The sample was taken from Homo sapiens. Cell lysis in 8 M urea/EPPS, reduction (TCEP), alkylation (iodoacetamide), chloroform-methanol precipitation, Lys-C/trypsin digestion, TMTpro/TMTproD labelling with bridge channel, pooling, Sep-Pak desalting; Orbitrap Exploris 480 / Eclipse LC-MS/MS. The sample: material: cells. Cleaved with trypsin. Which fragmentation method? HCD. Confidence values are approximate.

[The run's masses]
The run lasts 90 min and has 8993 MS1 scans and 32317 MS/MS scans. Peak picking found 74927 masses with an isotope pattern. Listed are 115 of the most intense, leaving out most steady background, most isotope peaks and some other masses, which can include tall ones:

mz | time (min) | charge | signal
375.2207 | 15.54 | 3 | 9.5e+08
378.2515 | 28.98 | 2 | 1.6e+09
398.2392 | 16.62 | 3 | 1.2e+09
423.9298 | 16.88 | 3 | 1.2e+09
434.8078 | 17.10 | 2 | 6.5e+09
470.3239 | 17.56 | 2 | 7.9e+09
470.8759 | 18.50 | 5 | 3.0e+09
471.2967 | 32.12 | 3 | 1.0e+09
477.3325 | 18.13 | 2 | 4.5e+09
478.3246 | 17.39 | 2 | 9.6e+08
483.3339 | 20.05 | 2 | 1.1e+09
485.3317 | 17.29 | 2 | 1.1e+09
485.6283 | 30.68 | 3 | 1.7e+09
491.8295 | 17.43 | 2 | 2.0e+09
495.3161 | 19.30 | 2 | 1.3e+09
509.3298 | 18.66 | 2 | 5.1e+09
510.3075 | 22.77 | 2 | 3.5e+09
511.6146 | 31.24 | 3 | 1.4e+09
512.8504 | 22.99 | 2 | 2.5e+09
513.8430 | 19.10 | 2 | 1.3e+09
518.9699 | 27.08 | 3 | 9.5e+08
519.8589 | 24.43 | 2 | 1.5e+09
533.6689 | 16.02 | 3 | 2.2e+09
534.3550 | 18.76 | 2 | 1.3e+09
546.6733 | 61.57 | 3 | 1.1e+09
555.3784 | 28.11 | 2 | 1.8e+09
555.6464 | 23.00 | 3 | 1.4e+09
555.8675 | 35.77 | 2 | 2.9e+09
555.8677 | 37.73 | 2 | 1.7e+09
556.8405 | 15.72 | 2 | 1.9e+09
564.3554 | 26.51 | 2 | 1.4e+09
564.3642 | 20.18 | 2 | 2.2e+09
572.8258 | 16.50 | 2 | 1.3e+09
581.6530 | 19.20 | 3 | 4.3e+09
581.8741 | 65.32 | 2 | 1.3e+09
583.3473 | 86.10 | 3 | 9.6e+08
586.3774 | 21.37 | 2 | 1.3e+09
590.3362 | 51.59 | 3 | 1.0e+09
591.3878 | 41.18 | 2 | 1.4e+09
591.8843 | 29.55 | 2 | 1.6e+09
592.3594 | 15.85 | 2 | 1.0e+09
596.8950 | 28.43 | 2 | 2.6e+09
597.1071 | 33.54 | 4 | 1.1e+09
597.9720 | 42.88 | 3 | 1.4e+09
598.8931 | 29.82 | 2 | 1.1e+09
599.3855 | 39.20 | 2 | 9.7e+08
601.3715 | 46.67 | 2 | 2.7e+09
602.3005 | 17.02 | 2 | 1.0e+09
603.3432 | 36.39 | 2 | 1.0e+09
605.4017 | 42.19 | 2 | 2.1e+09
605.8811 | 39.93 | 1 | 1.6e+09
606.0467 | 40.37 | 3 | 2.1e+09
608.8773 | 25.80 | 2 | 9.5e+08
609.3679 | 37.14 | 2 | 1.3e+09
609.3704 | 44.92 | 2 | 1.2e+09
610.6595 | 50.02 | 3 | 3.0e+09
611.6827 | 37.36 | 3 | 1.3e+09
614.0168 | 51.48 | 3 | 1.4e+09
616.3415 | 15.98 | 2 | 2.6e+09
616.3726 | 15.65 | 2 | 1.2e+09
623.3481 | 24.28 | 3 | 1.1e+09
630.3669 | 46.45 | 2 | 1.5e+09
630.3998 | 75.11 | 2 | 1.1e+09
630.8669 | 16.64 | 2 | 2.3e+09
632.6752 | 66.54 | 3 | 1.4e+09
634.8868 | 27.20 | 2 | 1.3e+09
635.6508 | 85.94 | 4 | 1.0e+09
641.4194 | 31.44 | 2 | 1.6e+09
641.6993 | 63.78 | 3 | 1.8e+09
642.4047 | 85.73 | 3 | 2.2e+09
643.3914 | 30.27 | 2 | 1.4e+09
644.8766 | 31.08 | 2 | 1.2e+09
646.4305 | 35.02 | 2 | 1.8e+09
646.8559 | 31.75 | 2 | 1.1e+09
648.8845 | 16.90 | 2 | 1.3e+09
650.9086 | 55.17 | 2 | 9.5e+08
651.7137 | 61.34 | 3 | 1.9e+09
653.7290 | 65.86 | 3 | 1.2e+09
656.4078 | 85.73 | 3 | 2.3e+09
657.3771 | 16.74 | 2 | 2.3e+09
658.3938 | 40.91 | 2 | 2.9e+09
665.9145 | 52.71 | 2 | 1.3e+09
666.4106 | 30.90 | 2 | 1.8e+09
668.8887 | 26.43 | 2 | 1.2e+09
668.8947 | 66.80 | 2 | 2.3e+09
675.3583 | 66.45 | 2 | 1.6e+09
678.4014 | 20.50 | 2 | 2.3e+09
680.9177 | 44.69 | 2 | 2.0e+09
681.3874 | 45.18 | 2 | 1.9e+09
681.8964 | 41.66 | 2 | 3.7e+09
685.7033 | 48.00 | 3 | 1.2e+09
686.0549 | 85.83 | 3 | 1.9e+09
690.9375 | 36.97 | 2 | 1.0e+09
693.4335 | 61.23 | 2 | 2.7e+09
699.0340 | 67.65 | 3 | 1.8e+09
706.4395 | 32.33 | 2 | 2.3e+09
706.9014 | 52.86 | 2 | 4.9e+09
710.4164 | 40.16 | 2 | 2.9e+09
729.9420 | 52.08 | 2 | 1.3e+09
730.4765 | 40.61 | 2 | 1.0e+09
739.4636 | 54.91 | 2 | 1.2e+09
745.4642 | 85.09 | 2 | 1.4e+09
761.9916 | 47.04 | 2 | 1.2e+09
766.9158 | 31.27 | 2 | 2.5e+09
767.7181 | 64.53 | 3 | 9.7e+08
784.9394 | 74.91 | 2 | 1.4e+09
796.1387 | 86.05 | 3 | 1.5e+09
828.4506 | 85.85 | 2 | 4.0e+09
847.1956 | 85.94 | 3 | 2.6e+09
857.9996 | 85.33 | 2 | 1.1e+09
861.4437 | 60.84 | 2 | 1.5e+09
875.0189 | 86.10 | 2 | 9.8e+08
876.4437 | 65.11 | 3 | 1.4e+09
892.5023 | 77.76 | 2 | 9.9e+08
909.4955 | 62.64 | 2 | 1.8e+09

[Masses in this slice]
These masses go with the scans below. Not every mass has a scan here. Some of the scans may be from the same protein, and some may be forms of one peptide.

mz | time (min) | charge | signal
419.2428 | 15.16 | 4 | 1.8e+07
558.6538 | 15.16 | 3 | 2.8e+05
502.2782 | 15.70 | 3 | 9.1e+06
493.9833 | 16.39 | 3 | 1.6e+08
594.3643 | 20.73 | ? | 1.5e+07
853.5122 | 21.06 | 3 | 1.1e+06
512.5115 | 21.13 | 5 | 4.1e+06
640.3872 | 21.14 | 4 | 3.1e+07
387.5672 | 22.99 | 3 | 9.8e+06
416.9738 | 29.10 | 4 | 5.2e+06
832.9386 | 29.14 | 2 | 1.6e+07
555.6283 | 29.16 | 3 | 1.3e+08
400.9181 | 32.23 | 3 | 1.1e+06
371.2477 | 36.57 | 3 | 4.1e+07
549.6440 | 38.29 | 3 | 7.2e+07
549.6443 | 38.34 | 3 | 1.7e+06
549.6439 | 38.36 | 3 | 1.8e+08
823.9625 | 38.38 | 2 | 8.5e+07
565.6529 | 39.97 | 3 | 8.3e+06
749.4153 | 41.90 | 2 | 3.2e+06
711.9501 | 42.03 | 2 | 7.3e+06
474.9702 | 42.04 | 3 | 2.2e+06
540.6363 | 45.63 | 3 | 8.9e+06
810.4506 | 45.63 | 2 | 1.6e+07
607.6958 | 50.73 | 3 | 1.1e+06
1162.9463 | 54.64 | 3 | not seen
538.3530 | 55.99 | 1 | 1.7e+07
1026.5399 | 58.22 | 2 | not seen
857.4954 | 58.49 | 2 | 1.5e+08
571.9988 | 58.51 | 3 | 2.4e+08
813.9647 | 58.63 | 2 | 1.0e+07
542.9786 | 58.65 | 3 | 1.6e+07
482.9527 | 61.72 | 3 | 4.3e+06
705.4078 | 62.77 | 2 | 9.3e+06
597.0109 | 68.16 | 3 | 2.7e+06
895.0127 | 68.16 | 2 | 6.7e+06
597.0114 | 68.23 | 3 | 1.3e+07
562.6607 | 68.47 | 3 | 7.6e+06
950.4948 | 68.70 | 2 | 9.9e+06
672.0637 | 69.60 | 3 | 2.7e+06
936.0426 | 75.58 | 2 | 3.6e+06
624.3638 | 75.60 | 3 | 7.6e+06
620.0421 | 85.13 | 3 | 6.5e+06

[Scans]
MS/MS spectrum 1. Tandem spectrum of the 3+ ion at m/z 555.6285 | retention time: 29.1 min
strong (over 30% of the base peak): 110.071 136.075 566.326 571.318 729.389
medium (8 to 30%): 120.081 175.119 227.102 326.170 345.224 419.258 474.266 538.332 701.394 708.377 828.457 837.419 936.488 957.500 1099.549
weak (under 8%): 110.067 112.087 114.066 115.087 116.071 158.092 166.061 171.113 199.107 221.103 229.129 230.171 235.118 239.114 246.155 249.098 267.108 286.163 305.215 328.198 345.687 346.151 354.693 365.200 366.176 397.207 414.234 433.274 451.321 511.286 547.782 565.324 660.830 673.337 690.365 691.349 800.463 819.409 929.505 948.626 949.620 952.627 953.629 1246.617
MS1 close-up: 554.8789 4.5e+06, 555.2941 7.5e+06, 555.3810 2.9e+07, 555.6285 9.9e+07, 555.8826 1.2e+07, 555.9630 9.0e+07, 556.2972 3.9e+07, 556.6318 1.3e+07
Best hit: [TMTpro]-NFYVEHPEVAR
Probability correct: 0.99
Runners-up: nothing close
Source protein: Probable ATP-dependent RNA helicase DDX17 (DDX17, Q92841)
Fragment matches: imm(H) (110.07) | imm(R-NH3) (112.09) | imm(F) (120.08) | imm(Y) (136.08) | y1-NH3 (158.09) | internal VA (171.11) | y1 (175.12) | internal PE-CO (199.11) | internal PE (227.10) | y2-NH3 (229.13) | internal HP (235.12) | internal EH-CO (239.11) | y2 (246.16) | internal EH-H2O (249.10) | internal EH (267.11) | y5++ (286.16) | intact tag (305.22) | internal PEV (326.17) | y3-NH3 (328.20) | y3 (345.22) | y6-H2O++ (345.69) | y6++ (354.69) | internal VEH (366.18) | internal PEVA (397.21) | b1 (419.26) | y4 (474.27) | a2 (538.33) | b6++ (547.78) | b2 (566.33) | y5 (571.32) | b8++ (660.83) | y6-H2O (690.37) | y6-NH3 (691.35) | a3 (701.39) | y6 (708.38) | b3 (729.39) | a4 (800.46) | y7-H2O (819.41) | b4 (828.46) | y7 (837.42) | a5 (929.51) | y8 (936.49) | b5 (957.50) | y9 (1099.55) | y10 (1246.62)

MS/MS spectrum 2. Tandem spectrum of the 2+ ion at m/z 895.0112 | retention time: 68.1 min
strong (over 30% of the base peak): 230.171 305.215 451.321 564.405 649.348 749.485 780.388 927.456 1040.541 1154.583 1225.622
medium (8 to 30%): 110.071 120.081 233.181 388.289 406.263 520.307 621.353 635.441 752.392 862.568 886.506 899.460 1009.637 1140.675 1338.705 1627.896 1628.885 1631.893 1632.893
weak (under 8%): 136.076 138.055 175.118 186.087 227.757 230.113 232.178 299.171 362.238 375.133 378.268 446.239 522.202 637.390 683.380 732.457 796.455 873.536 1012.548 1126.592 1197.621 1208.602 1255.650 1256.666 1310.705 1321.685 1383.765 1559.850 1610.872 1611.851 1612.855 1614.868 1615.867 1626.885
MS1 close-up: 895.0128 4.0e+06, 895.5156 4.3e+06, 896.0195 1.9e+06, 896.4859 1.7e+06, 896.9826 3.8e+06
Best hit: [TMTpro]-TNEMFINAIK[TMTpro]
Probability correct: 0.99
Runners-up: nothing close
Source protein: Brefeldin A-inhibited guanine nucleotide-exchange protein 1 (ARFGEF1, Q9Y6D6)
Fragment matches: imm(F) (120.08) | internal NA (186.09) | internal INA (299.17) | intact tag (305.22) | internal NEM (375.13) | a1 (378.27) | b1 (406.26) | internal FINA (446.24) | y1 (451.32) | b2 (520.31) | internal NEMF (522.20) | y2 (564.41) | a3 (621.35) | y3 (635.44) | b3 (649.35) | y9-H2O++ (683.38) | y4-NH3 (732.46) | y4 (749.49) | a4 (752.39) | b4 (780.39) | y5 (862.57) | p-NH3++ (886.51) | a5 (899.46) | b5 (927.46) | y6 (1009.64) | a6 (1012.55) | b6 (1040.54) | a7 (1126.59) | y7 (1140.68) | b7 (1154.58) | a8 (1197.62) | b8-NH3 (1208.60) | b8 (1225.62) | a9 (1310.71) | b9-NH3 (1321.69) | b9 (1338.71) | y9 (1383.77)

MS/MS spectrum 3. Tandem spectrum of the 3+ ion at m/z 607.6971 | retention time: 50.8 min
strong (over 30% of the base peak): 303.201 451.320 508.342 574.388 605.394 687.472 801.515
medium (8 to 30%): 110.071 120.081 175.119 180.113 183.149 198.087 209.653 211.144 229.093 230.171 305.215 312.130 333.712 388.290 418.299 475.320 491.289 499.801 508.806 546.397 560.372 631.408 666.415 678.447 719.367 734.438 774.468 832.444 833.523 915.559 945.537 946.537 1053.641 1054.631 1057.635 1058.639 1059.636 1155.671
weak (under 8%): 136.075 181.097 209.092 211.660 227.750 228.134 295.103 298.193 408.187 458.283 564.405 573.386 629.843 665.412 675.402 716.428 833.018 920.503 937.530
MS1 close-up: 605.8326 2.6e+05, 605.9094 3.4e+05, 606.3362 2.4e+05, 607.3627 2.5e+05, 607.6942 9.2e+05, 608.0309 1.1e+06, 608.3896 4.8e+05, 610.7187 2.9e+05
Best hit: [TMTpro]-LGVLNNTAEPGK[TMTpro]
Probability correct: 0.99
Runners-up: nothing close
Source protein: 1-phosphatidylinositol 4,5-bisphosphate phosphodiesterase epsilon-1 (PLCE1, Q9P212)
Fragment matches: internal LN (228.13) | internal NN (229.09) | y3++ (303.20) | intact tag (305.22) | b1 (418.30) | y1 (451.32) | b2 (475.32) | y2 (508.34) | a3 (546.40) | b3 (574.39) | y3 (605.39) | b4 (687.47) | y4-H2O (716.43) | y4 (734.44) | b5 (801.52) | b6 (915.56)

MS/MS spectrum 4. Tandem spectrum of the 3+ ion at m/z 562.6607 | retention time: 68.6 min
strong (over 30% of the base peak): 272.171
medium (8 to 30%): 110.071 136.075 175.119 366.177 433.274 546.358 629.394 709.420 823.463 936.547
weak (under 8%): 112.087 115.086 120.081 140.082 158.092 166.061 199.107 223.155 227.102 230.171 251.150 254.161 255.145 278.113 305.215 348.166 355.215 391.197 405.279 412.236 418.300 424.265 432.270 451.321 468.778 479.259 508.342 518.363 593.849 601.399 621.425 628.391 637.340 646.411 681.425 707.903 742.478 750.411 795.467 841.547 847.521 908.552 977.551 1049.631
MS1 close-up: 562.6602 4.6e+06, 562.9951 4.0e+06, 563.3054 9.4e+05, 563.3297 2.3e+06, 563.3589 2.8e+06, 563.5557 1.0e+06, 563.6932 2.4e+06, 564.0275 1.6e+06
Best hit: [TMTpro]-QIYNLIHLDPR
Probability correct: 0.99
Runners-up: nothing close
Source protein: Protein fem-1 homolog B (FEM1B, Q9UK73)
Fragment matches: imm(H) (110.07) | imm(R-NH3) (112.09) | imm(Y) (136.08) | y1-NH3 (158.09) | y1 (175.12) | internal IH-CO (223.16) | internal IH (251.15) | y2-H2O (254.16) | y2-NH3 (255.15) | y2 (272.17) | internal YN (278.11) | intact tag (305.22) | internal HLD (366.18) | internal IYN (391.20) | a1 (405.28) | b1 (433.27) | internal IHLD (479.26) | a2 (518.36) | b2 (546.36) | b7++ (593.85) | y5 (637.34) | a3 (681.43) | b9++ (707.90) | b3 (709.42) | a4 (795.47) | b4 (823.46) | a5 (908.55) | b5 (936.55) | y8 (977.55) | b6 (1049.63)

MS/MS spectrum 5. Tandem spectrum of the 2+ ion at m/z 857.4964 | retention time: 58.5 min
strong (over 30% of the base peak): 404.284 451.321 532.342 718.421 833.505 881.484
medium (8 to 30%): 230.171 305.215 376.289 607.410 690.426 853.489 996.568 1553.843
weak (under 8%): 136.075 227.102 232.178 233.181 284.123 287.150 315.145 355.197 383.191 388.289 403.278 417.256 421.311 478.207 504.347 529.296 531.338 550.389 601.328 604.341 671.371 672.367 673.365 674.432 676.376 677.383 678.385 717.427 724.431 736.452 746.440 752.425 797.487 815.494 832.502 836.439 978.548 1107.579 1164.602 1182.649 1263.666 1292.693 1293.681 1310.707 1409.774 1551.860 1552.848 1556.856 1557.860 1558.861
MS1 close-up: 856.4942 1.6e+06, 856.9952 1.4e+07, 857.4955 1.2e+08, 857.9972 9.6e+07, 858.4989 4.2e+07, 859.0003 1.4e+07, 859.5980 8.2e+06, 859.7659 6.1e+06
Best hit: [TMTpro]-VQWYPEGVK[TMTpro]
Probability correct: 0.99
Runners-up: nothing close
Source protein: (E3-independent) E2 ubiquitin-conjugating enzyme (UBE2O, Q9C0C9)
Fragment matches: imm(Y) (136.08) | internal PE (227.10) | internal PEG (284.12) | internal QW-CO (287.15) | intact tag (305.22) | internal QW (315.15) | a1 (376.29) | internal PEGV (383.19) | b1 (404.28) | y5++ (417.26) | y1 (451.32) | internal QWY (478.21) | a2 (504.35) | b2 (532.34) | y2 (550.39) | y3 (607.41) | a3 (690.43) | b3 (718.42) | y4 (736.45) | y5-H2O (815.49) | y5 (833.51) | a4 (853.49) | b4 (881.48) | y6 (996.57) | b6 (1107.58) | b7 (1164.60) | y7 (1182.65) | b8 (1263.67) | y8-H2O (1292.69) | y8-NH3 (1293.68) | y8 (1310.71)

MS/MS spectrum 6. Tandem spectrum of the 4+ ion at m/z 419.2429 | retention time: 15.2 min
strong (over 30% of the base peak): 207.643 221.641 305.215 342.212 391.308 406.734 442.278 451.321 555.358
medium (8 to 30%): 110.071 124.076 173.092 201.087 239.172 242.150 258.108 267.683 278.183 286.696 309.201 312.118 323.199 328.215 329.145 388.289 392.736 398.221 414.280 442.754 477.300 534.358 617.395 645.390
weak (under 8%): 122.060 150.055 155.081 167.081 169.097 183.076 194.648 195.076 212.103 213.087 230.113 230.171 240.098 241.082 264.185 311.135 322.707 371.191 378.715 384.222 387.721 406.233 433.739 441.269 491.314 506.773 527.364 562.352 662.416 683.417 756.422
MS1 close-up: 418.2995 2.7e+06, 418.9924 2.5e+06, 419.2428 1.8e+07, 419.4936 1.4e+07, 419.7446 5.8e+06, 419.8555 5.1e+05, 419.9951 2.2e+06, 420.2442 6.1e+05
Best hit: [TMTpro]-HLQEAEQT[Dehydrated]K[TMTpro]
Probability correct: 0.90
Runners-up: nothing close
Source protein: Importin-9 (IPO9, Q96P70)
Fragment matches: imm(H) (110.07) | internal EA-CO (173.09) | internal EA-H2O (183.08) | internal EA (201.09) | internal QT[Dehydrated] (212.10) | b1++ (221.64) | internal QE-CO (230.11) | internal QE-H2O (240.10) | internal LQ (242.15) | internal QE (258.11) | y2++ (267.68) | b2++ (278.18) | intact tag (305.22) | internal QEA-H2O (311.14) | y3-H2O++ (322.71) | y3-NH3++ (323.20) | internal QEA (329.15) | b3++ (342.21) | internal LQE (371.19) | y4-NH3++ (387.72) | b4-NH3++ (398.22) | b4++ (406.73) | a1 (414.28) | b5-NH3++ (433.74) | b1 (442.28) | y1 (451.32) | b6++ (506.77) | a2 (527.36) | y2 (534.36) | b2 (555.36) | y3-NH3 (645.39) | y3 (662.42) | b3 (683.42)

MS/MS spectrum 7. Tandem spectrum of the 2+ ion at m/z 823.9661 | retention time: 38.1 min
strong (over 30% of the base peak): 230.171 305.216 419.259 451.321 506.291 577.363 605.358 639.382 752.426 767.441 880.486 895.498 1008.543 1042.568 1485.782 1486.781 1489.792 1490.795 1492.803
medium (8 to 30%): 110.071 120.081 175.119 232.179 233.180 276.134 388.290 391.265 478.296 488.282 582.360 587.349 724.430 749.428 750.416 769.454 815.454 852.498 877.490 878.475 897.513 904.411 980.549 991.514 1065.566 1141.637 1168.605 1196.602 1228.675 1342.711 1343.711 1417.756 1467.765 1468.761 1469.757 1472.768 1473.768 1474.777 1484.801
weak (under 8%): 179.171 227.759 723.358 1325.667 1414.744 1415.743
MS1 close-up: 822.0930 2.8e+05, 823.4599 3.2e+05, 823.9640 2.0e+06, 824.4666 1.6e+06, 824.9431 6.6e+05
Best hit: [TMTpro]-NSVFQQGMK[TMTpro]
Probability correct: 0.99
Runners-up: nothing close
Source protein: Sodium/potassium-transporting ATPase subunit alpha-1 (ATP1A1, P05023) (or a close relative)
Fragment matches: imm(F) (120.08) | internal FQ (276.13) | intact tag (305.22) | a1 (391.27) | b1 (419.26) | y1 (451.32) | a2 (478.30) | b2-H2O (488.28) | b2 (506.29) | a3 (577.36) | y2 (582.36) | b3-H2O (587.35) | b3 (605.36) | y3 (639.38) | a4 (724.43) | y4-H2O (749.43) | y4-NH3 (750.42) | b4 (752.43) | y4 (767.44) | p-NH3++ (815.45) | y5-NH3 (878.48) | b5 (880.49) | y5 (895.50) | a6 (980.55) | b6-NH3 (991.51) | b6 (1008.54) | y6 (1042.57) | b7 (1065.57) | y7 (1141.64) | a8 (1168.61) | b8 (1196.60) | y8 (1228.68)

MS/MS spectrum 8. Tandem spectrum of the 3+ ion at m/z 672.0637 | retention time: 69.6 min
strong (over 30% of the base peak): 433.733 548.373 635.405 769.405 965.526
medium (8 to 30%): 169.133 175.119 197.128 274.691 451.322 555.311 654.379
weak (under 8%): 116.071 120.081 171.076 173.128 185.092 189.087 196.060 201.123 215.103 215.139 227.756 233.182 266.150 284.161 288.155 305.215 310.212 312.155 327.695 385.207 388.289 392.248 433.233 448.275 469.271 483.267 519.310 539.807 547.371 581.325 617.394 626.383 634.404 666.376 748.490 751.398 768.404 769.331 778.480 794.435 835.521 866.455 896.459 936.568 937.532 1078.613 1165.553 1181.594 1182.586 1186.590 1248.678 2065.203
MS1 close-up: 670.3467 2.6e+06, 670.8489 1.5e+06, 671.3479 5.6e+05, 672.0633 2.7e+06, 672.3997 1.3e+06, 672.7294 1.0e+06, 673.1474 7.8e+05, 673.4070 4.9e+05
Best hit: [TMTpro]-SYVDPVITSISPK[TMTpro]
Probability correct: 0.99
Runners-up: nothing close
Source protein: Hepatocyte growth factor receptor (MET, P08581)
Fragment matches: internal PV-CO (169.13) | internal TS-H2O (171.08) | internal SI-CO (173.13) | internal SP (185.09) | internal TS (189.09) | internal PV (197.13) | internal SI (201.12) | internal VD (215.10) | internal IT (215.14) | y2++ (274.69) | internal SIS (288.16) | intact tag (305.22) | internal PVI (310.21) | internal VDP (312.16) | internal SISP (385.21) | b1 (392.25) | y1 (451.32) | y2 (548.37) | b2 (555.31) | y3-H2O (617.39) | a3 (626.38) | y3 (635.41) | b3 (654.38) | y4 (748.49) | b4-H2O (751.40) | b4 (769.41) | y5 (835.52) | b5 (866.46) | y6 (936.57) | a6 (937.53) | b6 (965.53) | b7 (1078.61) | b9-H2O (1248.68)

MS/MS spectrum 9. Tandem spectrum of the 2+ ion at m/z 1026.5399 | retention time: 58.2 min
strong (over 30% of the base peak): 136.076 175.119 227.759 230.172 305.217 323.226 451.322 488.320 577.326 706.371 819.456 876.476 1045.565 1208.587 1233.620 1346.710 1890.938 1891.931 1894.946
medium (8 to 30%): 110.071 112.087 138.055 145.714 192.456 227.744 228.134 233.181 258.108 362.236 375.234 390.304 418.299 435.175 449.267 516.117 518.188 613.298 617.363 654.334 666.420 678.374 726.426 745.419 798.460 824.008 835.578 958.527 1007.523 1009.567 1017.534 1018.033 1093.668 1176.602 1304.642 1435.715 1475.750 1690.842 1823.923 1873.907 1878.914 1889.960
Best hit: [TMTpro]-GSQELGMSNVQELSLR
Probability correct: 0.99
Runners-up: nothing close
Source protein: Brefeldin A-inhibited guanine nucleotide-exchange protein 1 (ARFGEF1, Q9Y6D6)
Fragment matches: imm(R-NH3) (112.09) | y1 (175.12) | intact tag (305.22) | b1 (362.24) | y3 (375.23) | b2 (449.27) | y4 (488.32) | b3 (577.33) | y5 (617.36) | a4 (678.37) | b4 (706.37) | y6 (745.42) | b5 (819.46) | b6 (876.48) | y8 (958.53) | b7 (1007.52) | p-H2O++ (1017.53) | p-NH3++ (1018.03) | y9 (1045.57) | y10 (1176.60) | b9 (1208.59) | y11 (1233.62) | y12 (1346.71) | b11 (1435.72) | y13 (1475.75) | y15 (1690.84)

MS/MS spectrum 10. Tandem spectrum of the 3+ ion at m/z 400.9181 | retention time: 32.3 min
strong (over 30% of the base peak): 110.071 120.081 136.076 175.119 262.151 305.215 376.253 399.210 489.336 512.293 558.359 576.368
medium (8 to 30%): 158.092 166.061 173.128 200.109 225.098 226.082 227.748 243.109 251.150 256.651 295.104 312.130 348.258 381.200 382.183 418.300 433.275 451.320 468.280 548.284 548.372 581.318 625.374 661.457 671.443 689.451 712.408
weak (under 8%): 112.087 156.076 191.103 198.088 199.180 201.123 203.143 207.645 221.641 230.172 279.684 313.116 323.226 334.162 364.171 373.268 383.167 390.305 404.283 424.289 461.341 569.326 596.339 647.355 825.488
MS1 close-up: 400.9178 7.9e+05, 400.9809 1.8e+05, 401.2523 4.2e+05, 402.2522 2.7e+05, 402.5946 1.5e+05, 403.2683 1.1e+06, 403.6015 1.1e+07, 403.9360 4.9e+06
Best hit: [TMTpro]-ALSLIHSR
Probability correct: 0.99
Runners-up: nothing close
Source protein: Protein phosphatase EYA1 (EYA1, Q99502)
Fragment matches: imm(H) (110.07) | imm(R-NH3) (112.09) | y1-NH3 (158.09) | internal LS-CO (173.13) | y1 (175.12) | y3-H2O++ (191.10) | y3++ (200.11) | internal LS (201.12) | internal HS (225.10) | internal IH (251.15) | y4++ (256.65) | y2 (262.15) | intact tag (305.22) | a1 (348.26) | b1 (376.25) | y3-H2O (381.20) | y3-NH3 (382.18) | y3 (399.21) | a2 (461.34) | b2 (489.34) | y4 (512.29) | a3 (548.37) | b3-H2O (558.36) | b3 (576.37) | y5 (625.37) | a4 (661.46) | b4-H2O (671.44) | b4 (689.45) | y6 (712.41) | y7 (825.49)

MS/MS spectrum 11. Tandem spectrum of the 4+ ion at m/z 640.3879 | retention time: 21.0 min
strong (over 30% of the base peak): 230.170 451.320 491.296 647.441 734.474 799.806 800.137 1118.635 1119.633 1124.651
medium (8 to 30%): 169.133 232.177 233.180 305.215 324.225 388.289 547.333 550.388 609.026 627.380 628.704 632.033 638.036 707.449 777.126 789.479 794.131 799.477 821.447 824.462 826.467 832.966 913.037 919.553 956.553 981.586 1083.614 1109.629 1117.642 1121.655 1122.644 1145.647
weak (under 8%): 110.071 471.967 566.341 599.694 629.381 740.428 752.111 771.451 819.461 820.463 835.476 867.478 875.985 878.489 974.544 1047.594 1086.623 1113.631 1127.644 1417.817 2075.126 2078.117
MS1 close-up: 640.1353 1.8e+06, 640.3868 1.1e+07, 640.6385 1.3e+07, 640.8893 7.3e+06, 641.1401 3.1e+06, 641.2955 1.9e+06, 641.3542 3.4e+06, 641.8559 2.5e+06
Best hit: [TMTpro]-K[TMTpro]EDK[TMTpro]PEGQSPVK[TMTpro]
Probability correct: 0.99
Runners-up: nothing close
Source protein: (E3-independent) E2 ubiquitin-conjugating enzyme (UBE2O, Q9C0C9)
Fragment matches: intact tag (305.22) | y3++ (324.23) | y1 (451.32) | b4+++ (471.97) | b3++ (491.30) | b6+++ (547.33) | y2 (550.39) | b7+++ (566.34) | b8+++ (609.03) | b9+++ (638.04) | y3 (647.44) | b4++ (707.45) | y4 (734.47) | y9++ (789.48) | b8++ (913.04) | y6 (919.55) | b9++ (956.55) | b3 (981.59) | y8-H2O (1127.64) | y8 (1145.65)

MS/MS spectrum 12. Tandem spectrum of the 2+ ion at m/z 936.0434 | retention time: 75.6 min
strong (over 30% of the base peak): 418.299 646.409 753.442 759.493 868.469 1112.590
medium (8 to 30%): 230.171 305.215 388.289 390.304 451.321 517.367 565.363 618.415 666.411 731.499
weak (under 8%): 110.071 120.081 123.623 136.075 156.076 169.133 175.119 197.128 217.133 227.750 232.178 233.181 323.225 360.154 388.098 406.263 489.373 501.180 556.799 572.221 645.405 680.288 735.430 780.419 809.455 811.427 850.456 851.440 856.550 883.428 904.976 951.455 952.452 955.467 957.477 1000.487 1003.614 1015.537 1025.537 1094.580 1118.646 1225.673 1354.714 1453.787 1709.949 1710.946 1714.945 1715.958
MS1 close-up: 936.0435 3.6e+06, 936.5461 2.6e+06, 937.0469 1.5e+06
Best hit: [TMTpro]-IVEIPFN[Deamidated]STNK[TMTpro]
Probability correct: 0.99
Runners-up: nothing close
Source protein: Sodium/potassium-transporting ATPase subunit alpha-1 (ATP1A1, P05023)
Fragment matches: imm(F) (120.08) | intact tag (305.22) | internal PFN[Deamidated] (360.15) | a1 (390.30) | b1 (418.30) | y1 (451.32) | a2 (489.37) | b2 (517.37) | y7++ (556.80) | y2 (565.36) | a3 (618.42) | b3 (646.41) | y3 (666.41) | a4 (731.50) | y4-H2O (735.43) | y4 (753.44) | b4 (759.49) | y5-H2O (850.46) | y5-NH3 (851.44) | b5 (856.55) | y5 (868.47) | b6 (1003.61) | y6 (1015.54) | y7-H2O (1094.58) | y7 (1112.59) | b7 (1118.65) | y8 (1225.67) | y9 (1354.71) | y10 (1453.79)

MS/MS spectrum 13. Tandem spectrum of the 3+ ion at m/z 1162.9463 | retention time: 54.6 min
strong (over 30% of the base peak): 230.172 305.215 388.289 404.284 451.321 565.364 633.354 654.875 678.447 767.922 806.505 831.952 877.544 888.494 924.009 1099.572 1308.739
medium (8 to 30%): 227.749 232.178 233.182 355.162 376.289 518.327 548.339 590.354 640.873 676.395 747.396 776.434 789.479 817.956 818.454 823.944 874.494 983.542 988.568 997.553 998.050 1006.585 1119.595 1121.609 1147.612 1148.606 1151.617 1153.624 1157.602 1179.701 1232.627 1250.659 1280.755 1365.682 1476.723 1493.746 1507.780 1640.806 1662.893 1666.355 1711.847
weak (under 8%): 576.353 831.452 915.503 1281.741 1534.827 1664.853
Best hit: [TMTpro]-VNDNK[TMTpro]EPEQIAFQDEDEAQLNK[TMTpro]
Probability correct: 0.99
Runners-up: nothing close
Source protein: Chromatin assembly factor 1 subunit B (CHAF1B, Q13112)
Fragment matches: intact tag (305.22) | internal PEQ (355.16) | a1 (376.29) | b1 (404.28) | y1 (451.32) | b2 (518.33) | y2-NH3 (548.34) | y2 (565.36) | b5++ (590.35) | b3 (633.35) | b6++ (654.88) | internal NK[TMTpro]E (676.40) | y3 (678.45) | b4 (747.40) | b8++ (767.92) | y4-NH3 (789.48) | y4 (806.51) | b9++ (831.95) | y5 (877.54) | b10++ (888.49) | b11-NH3++ (915.50) | b11++ (924.01) | y6-H2O (988.57) | b12++ (997.55) | b12++ isotope (998.05) | y6 (1006.59) | y7 (1121.61) | b5 (1179.70) | y8 (1250.66) | a6 (1280.76) | b6 (1308.74) | y9 (1365.68) | y10-NH3 (1476.72) | y10 (1493.75) | b8 (1534.83) | y11 (1640.81) | b9 (1662.89) | y12 (1711.85)

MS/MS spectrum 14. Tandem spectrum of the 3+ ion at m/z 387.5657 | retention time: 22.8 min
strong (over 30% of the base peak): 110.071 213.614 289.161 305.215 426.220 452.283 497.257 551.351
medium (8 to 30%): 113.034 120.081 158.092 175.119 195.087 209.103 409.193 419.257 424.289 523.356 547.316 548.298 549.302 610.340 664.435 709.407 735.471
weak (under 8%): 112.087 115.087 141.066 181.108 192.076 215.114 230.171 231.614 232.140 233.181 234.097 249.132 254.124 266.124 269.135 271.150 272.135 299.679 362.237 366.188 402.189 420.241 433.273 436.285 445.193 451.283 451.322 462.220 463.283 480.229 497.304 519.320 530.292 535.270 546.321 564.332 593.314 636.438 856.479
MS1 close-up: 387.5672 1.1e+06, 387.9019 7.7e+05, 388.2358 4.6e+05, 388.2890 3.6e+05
Best hit: [TMTpro]-FVLAHGGR
Probability correct: 0.99
Runners-up: nothing close
Source protein: Bifunctional 3'-phosphoadenosine 5'-phosphosulfate synthase 2 (PAPSS2, O95340)
Fragment matches: imm(H) (110.07) | imm(R-NH3) (112.09) | imm(F) (120.08) | y1-NH3 (158.09) | y1 (175.12) | internal AH-CO (181.11) | internal HG (195.09) | internal AH (209.10) | y4++ (213.61) | y2-NH3 (215.11) | y2 (232.14) | y5++ (249.13) | internal AHG (266.12) | y3-H2O (271.15) | y3-NH3 (272.14) | y3 (289.16) | intact tag (305.22) | y4-NH3 (409.19) | a1 (424.29) | y4 (426.22) | b1 (452.28) | y5-NH3 (480.23) | y5 (497.26) | a2 (523.36) | b2 (551.35) | y6-NH3 (593.31) | y6 (610.34) | a3 (636.44) | b3 (664.44) | y7 (709.41) | b4 (735.47)

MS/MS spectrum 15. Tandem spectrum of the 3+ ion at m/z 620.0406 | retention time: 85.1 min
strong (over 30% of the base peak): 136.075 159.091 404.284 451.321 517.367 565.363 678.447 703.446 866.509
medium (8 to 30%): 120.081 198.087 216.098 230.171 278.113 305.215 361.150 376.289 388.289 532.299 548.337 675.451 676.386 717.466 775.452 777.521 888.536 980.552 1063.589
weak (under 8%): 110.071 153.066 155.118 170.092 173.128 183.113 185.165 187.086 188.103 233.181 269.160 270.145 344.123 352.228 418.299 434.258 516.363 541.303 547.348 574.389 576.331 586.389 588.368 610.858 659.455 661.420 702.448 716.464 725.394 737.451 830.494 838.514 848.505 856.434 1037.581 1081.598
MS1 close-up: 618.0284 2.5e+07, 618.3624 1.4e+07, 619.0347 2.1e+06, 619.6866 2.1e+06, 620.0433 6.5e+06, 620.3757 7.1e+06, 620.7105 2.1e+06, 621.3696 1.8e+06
Best hit: [TMTpro]-VLWYNTVLNK[TMTpro]
Probability correct: 0.99
Runners-up: nothing close
Source protein: Dol-P-Man:Man(7)GlcNAc(2)-PP-Dol alpha-1,6-mannosyltransferase (ALG12, Q9BV10)
Fragment matches: imm(Y) (136.08) | imm(W) (159.09) | internal NT-CO (188.10) | internal NT-H2O (198.09) | internal NT (216.10) | internal YN (278.11) | intact tag (305.22) | a1 (376.29) | b1 (404.28) | y1 (451.32) | b2 (517.37) | y2-NH3 (548.34) | y2 (565.36) | y3-NH3 (661.42) | a3 (675.45) | y3 (678.45) | b3 (703.45) | y4 (777.52) | a4 (838.51) | b4-H2O (848.51) | b4 (866.51) | b5 (980.55) | b6-H2O (1063.59) | b6 (1081.60)

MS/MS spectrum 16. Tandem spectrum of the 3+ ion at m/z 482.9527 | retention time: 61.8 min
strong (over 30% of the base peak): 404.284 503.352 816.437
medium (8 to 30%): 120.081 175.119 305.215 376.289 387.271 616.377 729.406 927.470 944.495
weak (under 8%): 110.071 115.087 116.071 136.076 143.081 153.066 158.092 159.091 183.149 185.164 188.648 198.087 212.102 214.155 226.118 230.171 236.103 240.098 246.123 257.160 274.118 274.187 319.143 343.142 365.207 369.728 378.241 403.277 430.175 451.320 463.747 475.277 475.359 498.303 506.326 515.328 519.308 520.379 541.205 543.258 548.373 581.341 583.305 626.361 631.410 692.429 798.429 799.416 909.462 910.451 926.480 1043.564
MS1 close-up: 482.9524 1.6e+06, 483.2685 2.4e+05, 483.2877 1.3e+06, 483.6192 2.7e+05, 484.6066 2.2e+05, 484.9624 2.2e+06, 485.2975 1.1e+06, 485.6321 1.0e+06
Best hit: [TMTpro]-VVQSMT[Dehydrated]QLVR
Probability correct: 0.80
Runners-up: [TMTpro]-VVQS[Dehydrated]MTQLVR (prob. 0.05)
Source protein: (E3-independent) E2 ubiquitin-conjugating enzyme (UBE2O, Q9C0C9)
Fragment matches, taking the likeliest candidate: y1-NH3 (158.09) | y1 (175.12) | internal T[Dehydrated]Q (212.10) | y2-NH3 (257.16) | y2 (274.19) | intact tag (305.22) | internal MT[Dehydrated]Q (343.14) | y6++ (365.21) | a1 (376.29) | y3 (387.27) | b1 (404.28) | internal QSMT[Dehydrated] (430.18) | y8-H2O++ (463.75) | a2 (475.36) | y4-NH3 (498.30) | b2 (503.35) | y4 (515.33) | y5-NH3 (581.34) | b3 (631.41) | y6 (729.41) | y7-H2O (798.43) | y7-NH3 (799.42) | y7 (816.44) | y8-H2O (926.48) | y8-NH3 (927.47) | y8 (944.50) | y9 (1043.56)

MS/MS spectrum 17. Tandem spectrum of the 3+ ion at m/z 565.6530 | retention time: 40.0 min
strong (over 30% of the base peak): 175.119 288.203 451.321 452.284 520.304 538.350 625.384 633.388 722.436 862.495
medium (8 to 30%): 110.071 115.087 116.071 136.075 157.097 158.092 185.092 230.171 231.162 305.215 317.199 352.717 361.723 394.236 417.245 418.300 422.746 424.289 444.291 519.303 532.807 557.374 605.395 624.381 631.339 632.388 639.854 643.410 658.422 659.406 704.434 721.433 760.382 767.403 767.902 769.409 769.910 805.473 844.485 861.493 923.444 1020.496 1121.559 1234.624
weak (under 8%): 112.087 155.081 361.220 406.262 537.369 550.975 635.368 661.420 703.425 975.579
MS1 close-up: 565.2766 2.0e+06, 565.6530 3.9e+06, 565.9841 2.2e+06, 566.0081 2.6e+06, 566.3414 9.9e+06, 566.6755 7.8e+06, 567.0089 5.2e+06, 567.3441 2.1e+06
Best hit: [TMTpro]-RLTPYEVDELR
Probability correct: 0.99
Runners-up: nothing close
Source protein: Probable ATP-dependent RNA helicase DDX17 (DDX17, Q92841)
Fragment matches: imm(R-NH3) (112.09) | imm(Y) (136.08) | y1-NH3 (158.09) | y1 (175.12) | b1++ (231.16) | y2 (288.20) | intact tag (305.22) | y3 (417.25) | b6++ (532.81) | b2-NH3 (557.37) | y5 (631.34) | b8++ (639.85) | b3-NH3 (658.42) | y6 (760.38) | y7 (923.44) | y8 (1020.50) | y10 (1234.62)

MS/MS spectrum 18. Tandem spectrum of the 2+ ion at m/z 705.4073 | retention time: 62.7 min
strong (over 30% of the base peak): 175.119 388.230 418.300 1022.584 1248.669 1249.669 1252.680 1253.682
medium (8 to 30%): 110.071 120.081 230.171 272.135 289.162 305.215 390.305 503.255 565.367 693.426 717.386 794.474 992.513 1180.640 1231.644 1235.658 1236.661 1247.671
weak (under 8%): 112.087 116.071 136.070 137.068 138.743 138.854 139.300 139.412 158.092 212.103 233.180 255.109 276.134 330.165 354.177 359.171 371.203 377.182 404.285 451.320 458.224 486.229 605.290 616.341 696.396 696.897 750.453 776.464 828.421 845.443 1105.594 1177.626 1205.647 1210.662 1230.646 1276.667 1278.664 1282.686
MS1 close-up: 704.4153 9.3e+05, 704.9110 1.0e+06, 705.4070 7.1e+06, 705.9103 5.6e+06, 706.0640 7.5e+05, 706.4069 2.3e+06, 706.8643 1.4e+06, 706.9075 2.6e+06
Best hit: [TMTpro]-LFQTLDVNR
Probability correct: 0.99
Runners-up: nothing close
Source protein: Isoform 2 of Mitochondrial adenyl nucleotide antiporter SLC25A25 (SLC25A25, Q6KCM7-2) (or a close relative)
Fragment matches: imm(R-NH3) (112.09) | imm(F) (120.08) | y1-NH3 (158.09) | y1 (175.12) | y2-NH3 (272.14) | internal FQ (276.13) | y2 (289.16) | intact tag (305.22) | internal TLD (330.17) | internal FQT-H2O (359.17) | y3-NH3 (371.20) | internal FQT (377.18) | y3 (388.23) | a1 (390.31) | b1 (418.30) | internal QTLD (458.22) | y4-NH3 (486.23) | y4 (503.26) | b2 (565.37) | y5 (616.34) | b3 (693.43) | p-H2O++ (696.40) | p-NH3++ (696.90) | y6 (717.39) | b4-H2O (776.46) | b4 (794.47) | y7-NH3 (828.42) | y7 (845.44) | y8 (992.51) | b6 (1022.58)

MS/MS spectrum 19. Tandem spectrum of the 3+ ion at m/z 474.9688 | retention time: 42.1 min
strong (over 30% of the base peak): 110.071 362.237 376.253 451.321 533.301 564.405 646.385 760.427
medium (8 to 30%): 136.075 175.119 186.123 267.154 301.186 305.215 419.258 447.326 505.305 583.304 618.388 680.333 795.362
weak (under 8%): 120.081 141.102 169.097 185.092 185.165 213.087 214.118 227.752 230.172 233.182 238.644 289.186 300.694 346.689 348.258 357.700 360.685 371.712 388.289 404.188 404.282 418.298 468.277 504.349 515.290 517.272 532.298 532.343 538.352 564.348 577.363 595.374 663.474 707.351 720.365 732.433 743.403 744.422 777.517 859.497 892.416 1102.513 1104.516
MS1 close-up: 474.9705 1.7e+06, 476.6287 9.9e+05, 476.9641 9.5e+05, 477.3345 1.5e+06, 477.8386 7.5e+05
Best hit: [TMTpro]-GNGINVLK[TMTpro]
Probability correct: 0.98
Runners-up: nothing close
Source protein: Isoform 2 of Mitochondrial adenyl nucleotide antiporter SLC25A25 (SLC25A25, Q6KCM7-2) (or a close relative)
Fragment matches: internal NV-CO (186.12) | internal NV (214.12) | intact tag (305.22) | b1 (362.24) | y1 (451.32) | a3 (505.31) | b3-H2O (515.29) | b3 (533.30) | y2 (564.41) | a4 (618.39) | b4 (646.39) | y3 (663.47) | a5 (732.43) | b5-NH3 (743.40) | b5 (760.43) | y4 (777.52) | b6 (859.50)

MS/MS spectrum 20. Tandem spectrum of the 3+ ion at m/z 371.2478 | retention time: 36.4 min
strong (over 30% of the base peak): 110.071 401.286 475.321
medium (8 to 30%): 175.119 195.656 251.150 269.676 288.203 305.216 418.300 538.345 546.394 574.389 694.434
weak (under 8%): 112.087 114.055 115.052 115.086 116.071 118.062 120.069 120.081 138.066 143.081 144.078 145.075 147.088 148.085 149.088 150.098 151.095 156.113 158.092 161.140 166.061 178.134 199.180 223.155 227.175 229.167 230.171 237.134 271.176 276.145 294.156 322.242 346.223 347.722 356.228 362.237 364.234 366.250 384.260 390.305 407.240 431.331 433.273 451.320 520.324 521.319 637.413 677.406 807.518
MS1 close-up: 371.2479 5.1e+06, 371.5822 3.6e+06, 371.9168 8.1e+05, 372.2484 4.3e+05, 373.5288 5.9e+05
Best hit: [TMTpro]-IGVHLIR
Probability correct: 0.99
Runners-up: nothing close
Source protein: DNA-directed RNA polymerase III subunit RPC3 (POLR3C, Q9BUI4)
Fragment matches: imm(H) (110.07) | imm(R-NH3) (112.09) | y1-NH3 (158.09) | y1 (175.12) | internal LI-CO (199.18) | internal HL-CO (223.16) | internal LI (227.18) | internal VH (237.13) | internal HL (251.15) | y4++ (269.68) | y2-NH3 (271.18) | y2 (288.20) | internal GVH (294.16) | intact tag (305.22) | y6++ (347.72) | b4++ (356.23) | internal HLI (364.23) | y3-NH3 (384.26) | a1 (390.31) | y3 (401.29) | internal GVHL (407.24) | b1 (418.30) | b2 (475.32) | y4-NH3 (521.32) | y4 (538.35) | a3 (546.39) | b3 (574.39) | y5 (637.41) | y6-NH3 (677.41) | y6 (694.43)

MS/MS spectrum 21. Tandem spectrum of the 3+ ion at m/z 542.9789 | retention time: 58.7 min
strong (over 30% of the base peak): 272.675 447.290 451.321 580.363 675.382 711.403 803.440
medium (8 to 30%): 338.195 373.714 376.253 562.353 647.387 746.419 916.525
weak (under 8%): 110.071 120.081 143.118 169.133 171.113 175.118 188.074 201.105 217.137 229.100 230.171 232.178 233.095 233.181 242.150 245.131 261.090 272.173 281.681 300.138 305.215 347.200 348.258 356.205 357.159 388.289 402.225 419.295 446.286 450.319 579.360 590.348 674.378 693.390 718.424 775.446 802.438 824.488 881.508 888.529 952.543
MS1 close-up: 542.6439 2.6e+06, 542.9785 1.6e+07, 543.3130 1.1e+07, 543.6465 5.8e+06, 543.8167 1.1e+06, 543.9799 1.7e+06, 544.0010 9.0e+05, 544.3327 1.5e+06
Best hit: [TMTpro]-AAPMAGLMEK[TMTpro]
Probability correct: 0.99
Runners-up: nothing close
Source protein: (E3-independent) E2 ubiquitin-conjugating enzyme (UBE2O, Q9C0C9)
Fragment matches: internal GL-CO (143.12) | internal GL (171.11) | internal PM-CO (201.11) | internal LM-CO (217.14) | internal PM (229.10) | internal ME-CO (233.10) | internal AGL (242.15) | internal LM (245.13) | internal ME (261.09) | y2-H2O++ (281.68) | internal APM (300.14) | intact tag (305.22) | y3-H2O++ (347.20) | a1 (348.26) | y3++ (356.21) | internal PMAG (357.16) | b1 (376.25) | a2 (419.30) | b2 (447.29) | y1 (451.32) | y2-H2O (562.35) | y2 (580.36) | a4 (647.39) | b4 (675.38) | y3-H2O (693.39) | y3 (711.40) | a5 (718.42) | b5 (746.42) | a6 (775.45) | b6 (803.44) | y4 (824.49) | y5 (881.51) | a7 (888.53) | b7 (916.53) | y6 (952.54)

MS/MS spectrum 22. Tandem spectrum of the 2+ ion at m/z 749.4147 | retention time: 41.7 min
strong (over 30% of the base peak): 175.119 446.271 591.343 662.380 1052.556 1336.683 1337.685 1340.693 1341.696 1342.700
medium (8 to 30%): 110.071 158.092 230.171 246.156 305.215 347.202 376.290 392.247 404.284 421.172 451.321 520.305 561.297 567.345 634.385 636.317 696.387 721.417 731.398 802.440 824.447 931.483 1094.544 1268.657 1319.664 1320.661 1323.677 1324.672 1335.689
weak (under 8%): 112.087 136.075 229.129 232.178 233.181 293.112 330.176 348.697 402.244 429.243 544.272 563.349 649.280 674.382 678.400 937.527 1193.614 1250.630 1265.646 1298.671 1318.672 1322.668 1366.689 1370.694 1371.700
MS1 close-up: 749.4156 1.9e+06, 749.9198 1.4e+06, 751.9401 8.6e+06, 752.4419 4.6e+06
Best hit: [TMTpro]-VYEQLDVTAR
Probability correct: 0.99
Runners-up: nothing close
Source protein: Cerebellar degeneration-related protein 2 (CDR2, Q01850)
Fragment matches: imm(R-NH3) (112.09) | imm(Y) (136.08) | y1-NH3 (158.09) | y1 (175.12) | y2-NH3 (229.13) | y2 (246.16) | intact tag (305.22) | y3-NH3 (330.18) | y3 (347.20) | a1 (376.29) | b1 (404.28) | internal YEQ (421.17) | y4-NH3 (429.24) | y4 (446.27) | y5-NH3 (544.27) | y5 (561.30) | b2 (567.35) | y6 (674.38) | b3 (696.39) | y7 (802.44) | b4 (824.45) | y8 (931.48) | b5 (937.53) | b6 (1052.56) | y9 (1094.54)

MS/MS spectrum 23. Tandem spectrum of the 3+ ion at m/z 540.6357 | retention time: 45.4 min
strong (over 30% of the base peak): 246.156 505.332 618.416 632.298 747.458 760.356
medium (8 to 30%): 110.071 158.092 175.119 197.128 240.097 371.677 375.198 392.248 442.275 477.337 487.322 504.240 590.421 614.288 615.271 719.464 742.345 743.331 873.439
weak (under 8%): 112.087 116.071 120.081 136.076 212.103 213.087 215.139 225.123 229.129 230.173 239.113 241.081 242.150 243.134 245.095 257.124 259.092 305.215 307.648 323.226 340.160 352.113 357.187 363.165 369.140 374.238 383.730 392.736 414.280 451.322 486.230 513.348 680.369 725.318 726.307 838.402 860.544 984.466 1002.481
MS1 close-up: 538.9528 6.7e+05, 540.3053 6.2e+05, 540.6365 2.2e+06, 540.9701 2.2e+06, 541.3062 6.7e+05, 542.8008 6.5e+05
Best hit: [TMTpro]-SLLEIQQEEAR
Probability correct: 0.99
Runners-up: nothing close
Source protein: GRB10-interacting GYF protein 2 (GIGYF2, Q6Y7W6)
Fragment matches: imm(R-NH3) (112.09) | y1-NH3 (158.09) | y1 (175.12) | internal LE-CO (215.14) | internal LE-H2O (225.12) | y2-NH3 (229.13) | internal EE-H2O (241.08) | internal IQ (242.15) | internal LE (243.13) | y2 (246.16) | internal QQ (257.12) | internal EE (259.09) | intact tag (305.22) | y5-H2O++ (307.65) | y3-H2O (357.19) | y6-H2O++ (371.68) | y3 (375.20) | b1 (392.25) | a2 (477.34) | y4-H2O (486.23) | b2-H2O (487.32) | y4 (504.24) | b2 (505.33) | a3 (590.42) | y5-H2O (614.29) | y5-NH3 (615.27) | b3 (618.42) | y5 (632.30) | a4 (719.46) | y6-H2O (742.35) | y6-NH3 (743.33) | b4 (747.46) | y6 (760.36) | b5 (860.54) | y7 (873.44) | y8-H2O (984.47) | y8 (1002.48)

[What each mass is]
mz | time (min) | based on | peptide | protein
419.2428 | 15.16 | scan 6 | [TMTpro]-HLQEAEQT[Dehydrated]K[TMTpro] | IPO9
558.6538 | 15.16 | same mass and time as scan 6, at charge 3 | [TMTpro]-HLQEAEQT[Dehydrated]K[TMTpro] | IPO9
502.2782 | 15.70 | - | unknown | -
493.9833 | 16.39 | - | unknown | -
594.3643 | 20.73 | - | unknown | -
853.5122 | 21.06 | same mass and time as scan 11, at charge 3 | [TMTpro]-K[TMTpro]EDK[TMTpro]PEGQSPVK[TMTpro] | UBE2O
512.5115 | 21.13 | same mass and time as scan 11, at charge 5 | [TMTpro]-K[TMTpro]EDK[TMTpro]PEGQSPVK[TMTpro] | UBE2O
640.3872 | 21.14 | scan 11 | [TMTpro]-K[TMTpro]EDK[TMTpro]PEGQSPVK[TMTpro] | UBE2O
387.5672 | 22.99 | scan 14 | [TMTpro]-FVLAHGGR | PAPSS2
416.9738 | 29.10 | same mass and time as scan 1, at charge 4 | [TMTpro]-NFYVEHPEVAR | DDX17
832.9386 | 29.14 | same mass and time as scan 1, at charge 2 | [TMTpro]-NFYVEHPEVAR | DDX17
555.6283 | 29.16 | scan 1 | [TMTpro]-NFYVEHPEVAR | DDX17
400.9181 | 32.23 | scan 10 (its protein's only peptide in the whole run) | [TMTpro]-ALSLIHSR | EYA1 (rests on one peptide)
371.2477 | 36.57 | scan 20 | [TMTpro]-IGVHLIR | POLR3C
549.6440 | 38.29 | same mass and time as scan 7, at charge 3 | [TMTpro]-NSVFQQGMK[TMTpro] | ATP1A1 (or a close relative)
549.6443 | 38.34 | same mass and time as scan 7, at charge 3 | [TMTpro]-NSVFQQGMK[TMTpro] | ATP1A1 (or a close relative)
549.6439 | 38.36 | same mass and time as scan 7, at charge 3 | [TMTpro]-NSVFQQGMK[TMTpro] | ATP1A1 (or a close relative)
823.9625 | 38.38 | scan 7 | [TMTpro]-NSVFQQGMK[TMTpro] | ATP1A1 (or a close relative)
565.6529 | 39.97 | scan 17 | [TMTpro]-RLTPYEVDELR | DDX17
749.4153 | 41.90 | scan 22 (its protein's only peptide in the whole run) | [TMTpro]-VYEQLDVTAR | CDR2 (rests on one peptide)
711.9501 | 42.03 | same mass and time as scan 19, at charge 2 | [TMTpro]-GNGINVLK[TMTpro] | SLC25A25 (or a close relative)
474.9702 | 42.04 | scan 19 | [TMTpro]-GNGINVLK[TMTpro] | SLC25A25 (or a close relative)
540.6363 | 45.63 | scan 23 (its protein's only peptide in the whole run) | [TMTpro]-SLLEIQQEEAR | GIGYF2 (rests on one peptide)
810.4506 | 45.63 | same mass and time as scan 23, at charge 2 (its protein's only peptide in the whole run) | [TMTpro]-SLLEIQQEEAR | GIGYF2 (rests on one peptide)
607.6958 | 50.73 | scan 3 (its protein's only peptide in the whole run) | [TMTpro]-LGVLNNTAEPGK[TMTpro] | PLCE1 (rests on one peptide)
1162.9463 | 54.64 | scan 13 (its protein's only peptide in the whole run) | [TMTpro]-VNDNK[TMTpro]EPEQIAFQDEDEAQLNK[TMTpro] | CHAF1B (rests on one peptide)
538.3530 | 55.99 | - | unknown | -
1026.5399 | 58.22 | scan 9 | [TMTpro]-GSQELGMSNVQELSLR | ARFGEF1
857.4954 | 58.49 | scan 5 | [TMTpro]-VQWYPEGVK[TMTpro] | UBE2O
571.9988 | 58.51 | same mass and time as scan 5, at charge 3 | [TMTpro]-VQWYPEGVK[TMTpro] | UBE2O
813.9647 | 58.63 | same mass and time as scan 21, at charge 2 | [TMTpro]-AAPMAGLMEK[TMTpro] | UBE2O
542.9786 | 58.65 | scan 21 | [TMTpro]-AAPMAGLMEK[TMTpro] | UBE2O
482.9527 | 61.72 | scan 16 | [TMTpro]-VVQSMT[Dehydrated]QLVR (site uncertain) | UBE2O
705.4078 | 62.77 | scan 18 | [TMTpro]-LFQTLDVNR | SLC25A25 (or a close relative)
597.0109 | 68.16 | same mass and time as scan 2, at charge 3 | [TMTpro]-TNEMFINAIK[TMTpro] | ARFGEF1
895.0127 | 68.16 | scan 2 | [TMTpro]-TNEMFINAIK[TMTpro] | ARFGEF1
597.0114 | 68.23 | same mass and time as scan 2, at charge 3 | [TMTpro]-TNEMFINAIK[TMTpro] | ARFGEF1
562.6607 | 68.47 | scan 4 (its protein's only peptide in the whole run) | [TMTpro]-QIYNLIHLDPR | FEM1B (rests on one peptide)
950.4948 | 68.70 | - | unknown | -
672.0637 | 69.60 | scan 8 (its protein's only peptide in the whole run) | [TMTpro]-SYVDPVITSISPK[TMTpro] | MET (rests on one peptide)
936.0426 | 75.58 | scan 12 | [TMTpro]-IVEIPFN[Deamidated]STNK[TMTpro] | ATP1A1
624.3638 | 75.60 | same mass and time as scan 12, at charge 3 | [TMTpro]-IVEIPFN[Deamidated]STNK[TMTpro] | ATP1A1
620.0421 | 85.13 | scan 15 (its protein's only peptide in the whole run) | [TMTpro]-VLWYNTVLNK[TMTpro] | ALG12 (rests on one peptide)

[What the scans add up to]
- Scans 1 and 17: 2 peptides of Probable ATP-dependent RNA helicase DDX17 (DDX17, Q92841). These scans cover residues 133-153 of its 729 residues.
- Scans 2 and 9: 2 peptides of Brefeldin A-inhibited guanine nucleotide-exchange protein 1 (ARFGEF1, Q9Y6D6). These scans cover residues 473-482 and 594-609 of its 1849 residues.
- Scans 5, 11, 16 and 21: 4 peptides of (E3-independent) E2 ubiquitin-conjugating enzyme (UBE2O, Q9C0C9). These scans cover residues 124-132, 792-801, 888-899 and 1108-1117 of its 1292 residues.
- Scans 7 and 12: 2 peptides of Sodium/potassium-transporting ATPase subunit alpha-1 (ATP1A1, P05023). These scans cover residues 477-487 and 942-950 of its 1023 residues. 1 of the peptides could also come from a close relative.
- Scans 18 and 19: 2 peptides of Isoform 2 of Mitochondrial adenyl nucleotide antiporter SLC25A25 (SLC25A25, Q6KCM7-2). These scans cover residues 53-61 and 279-286 of its 503 residues. Each could also come from a close relative.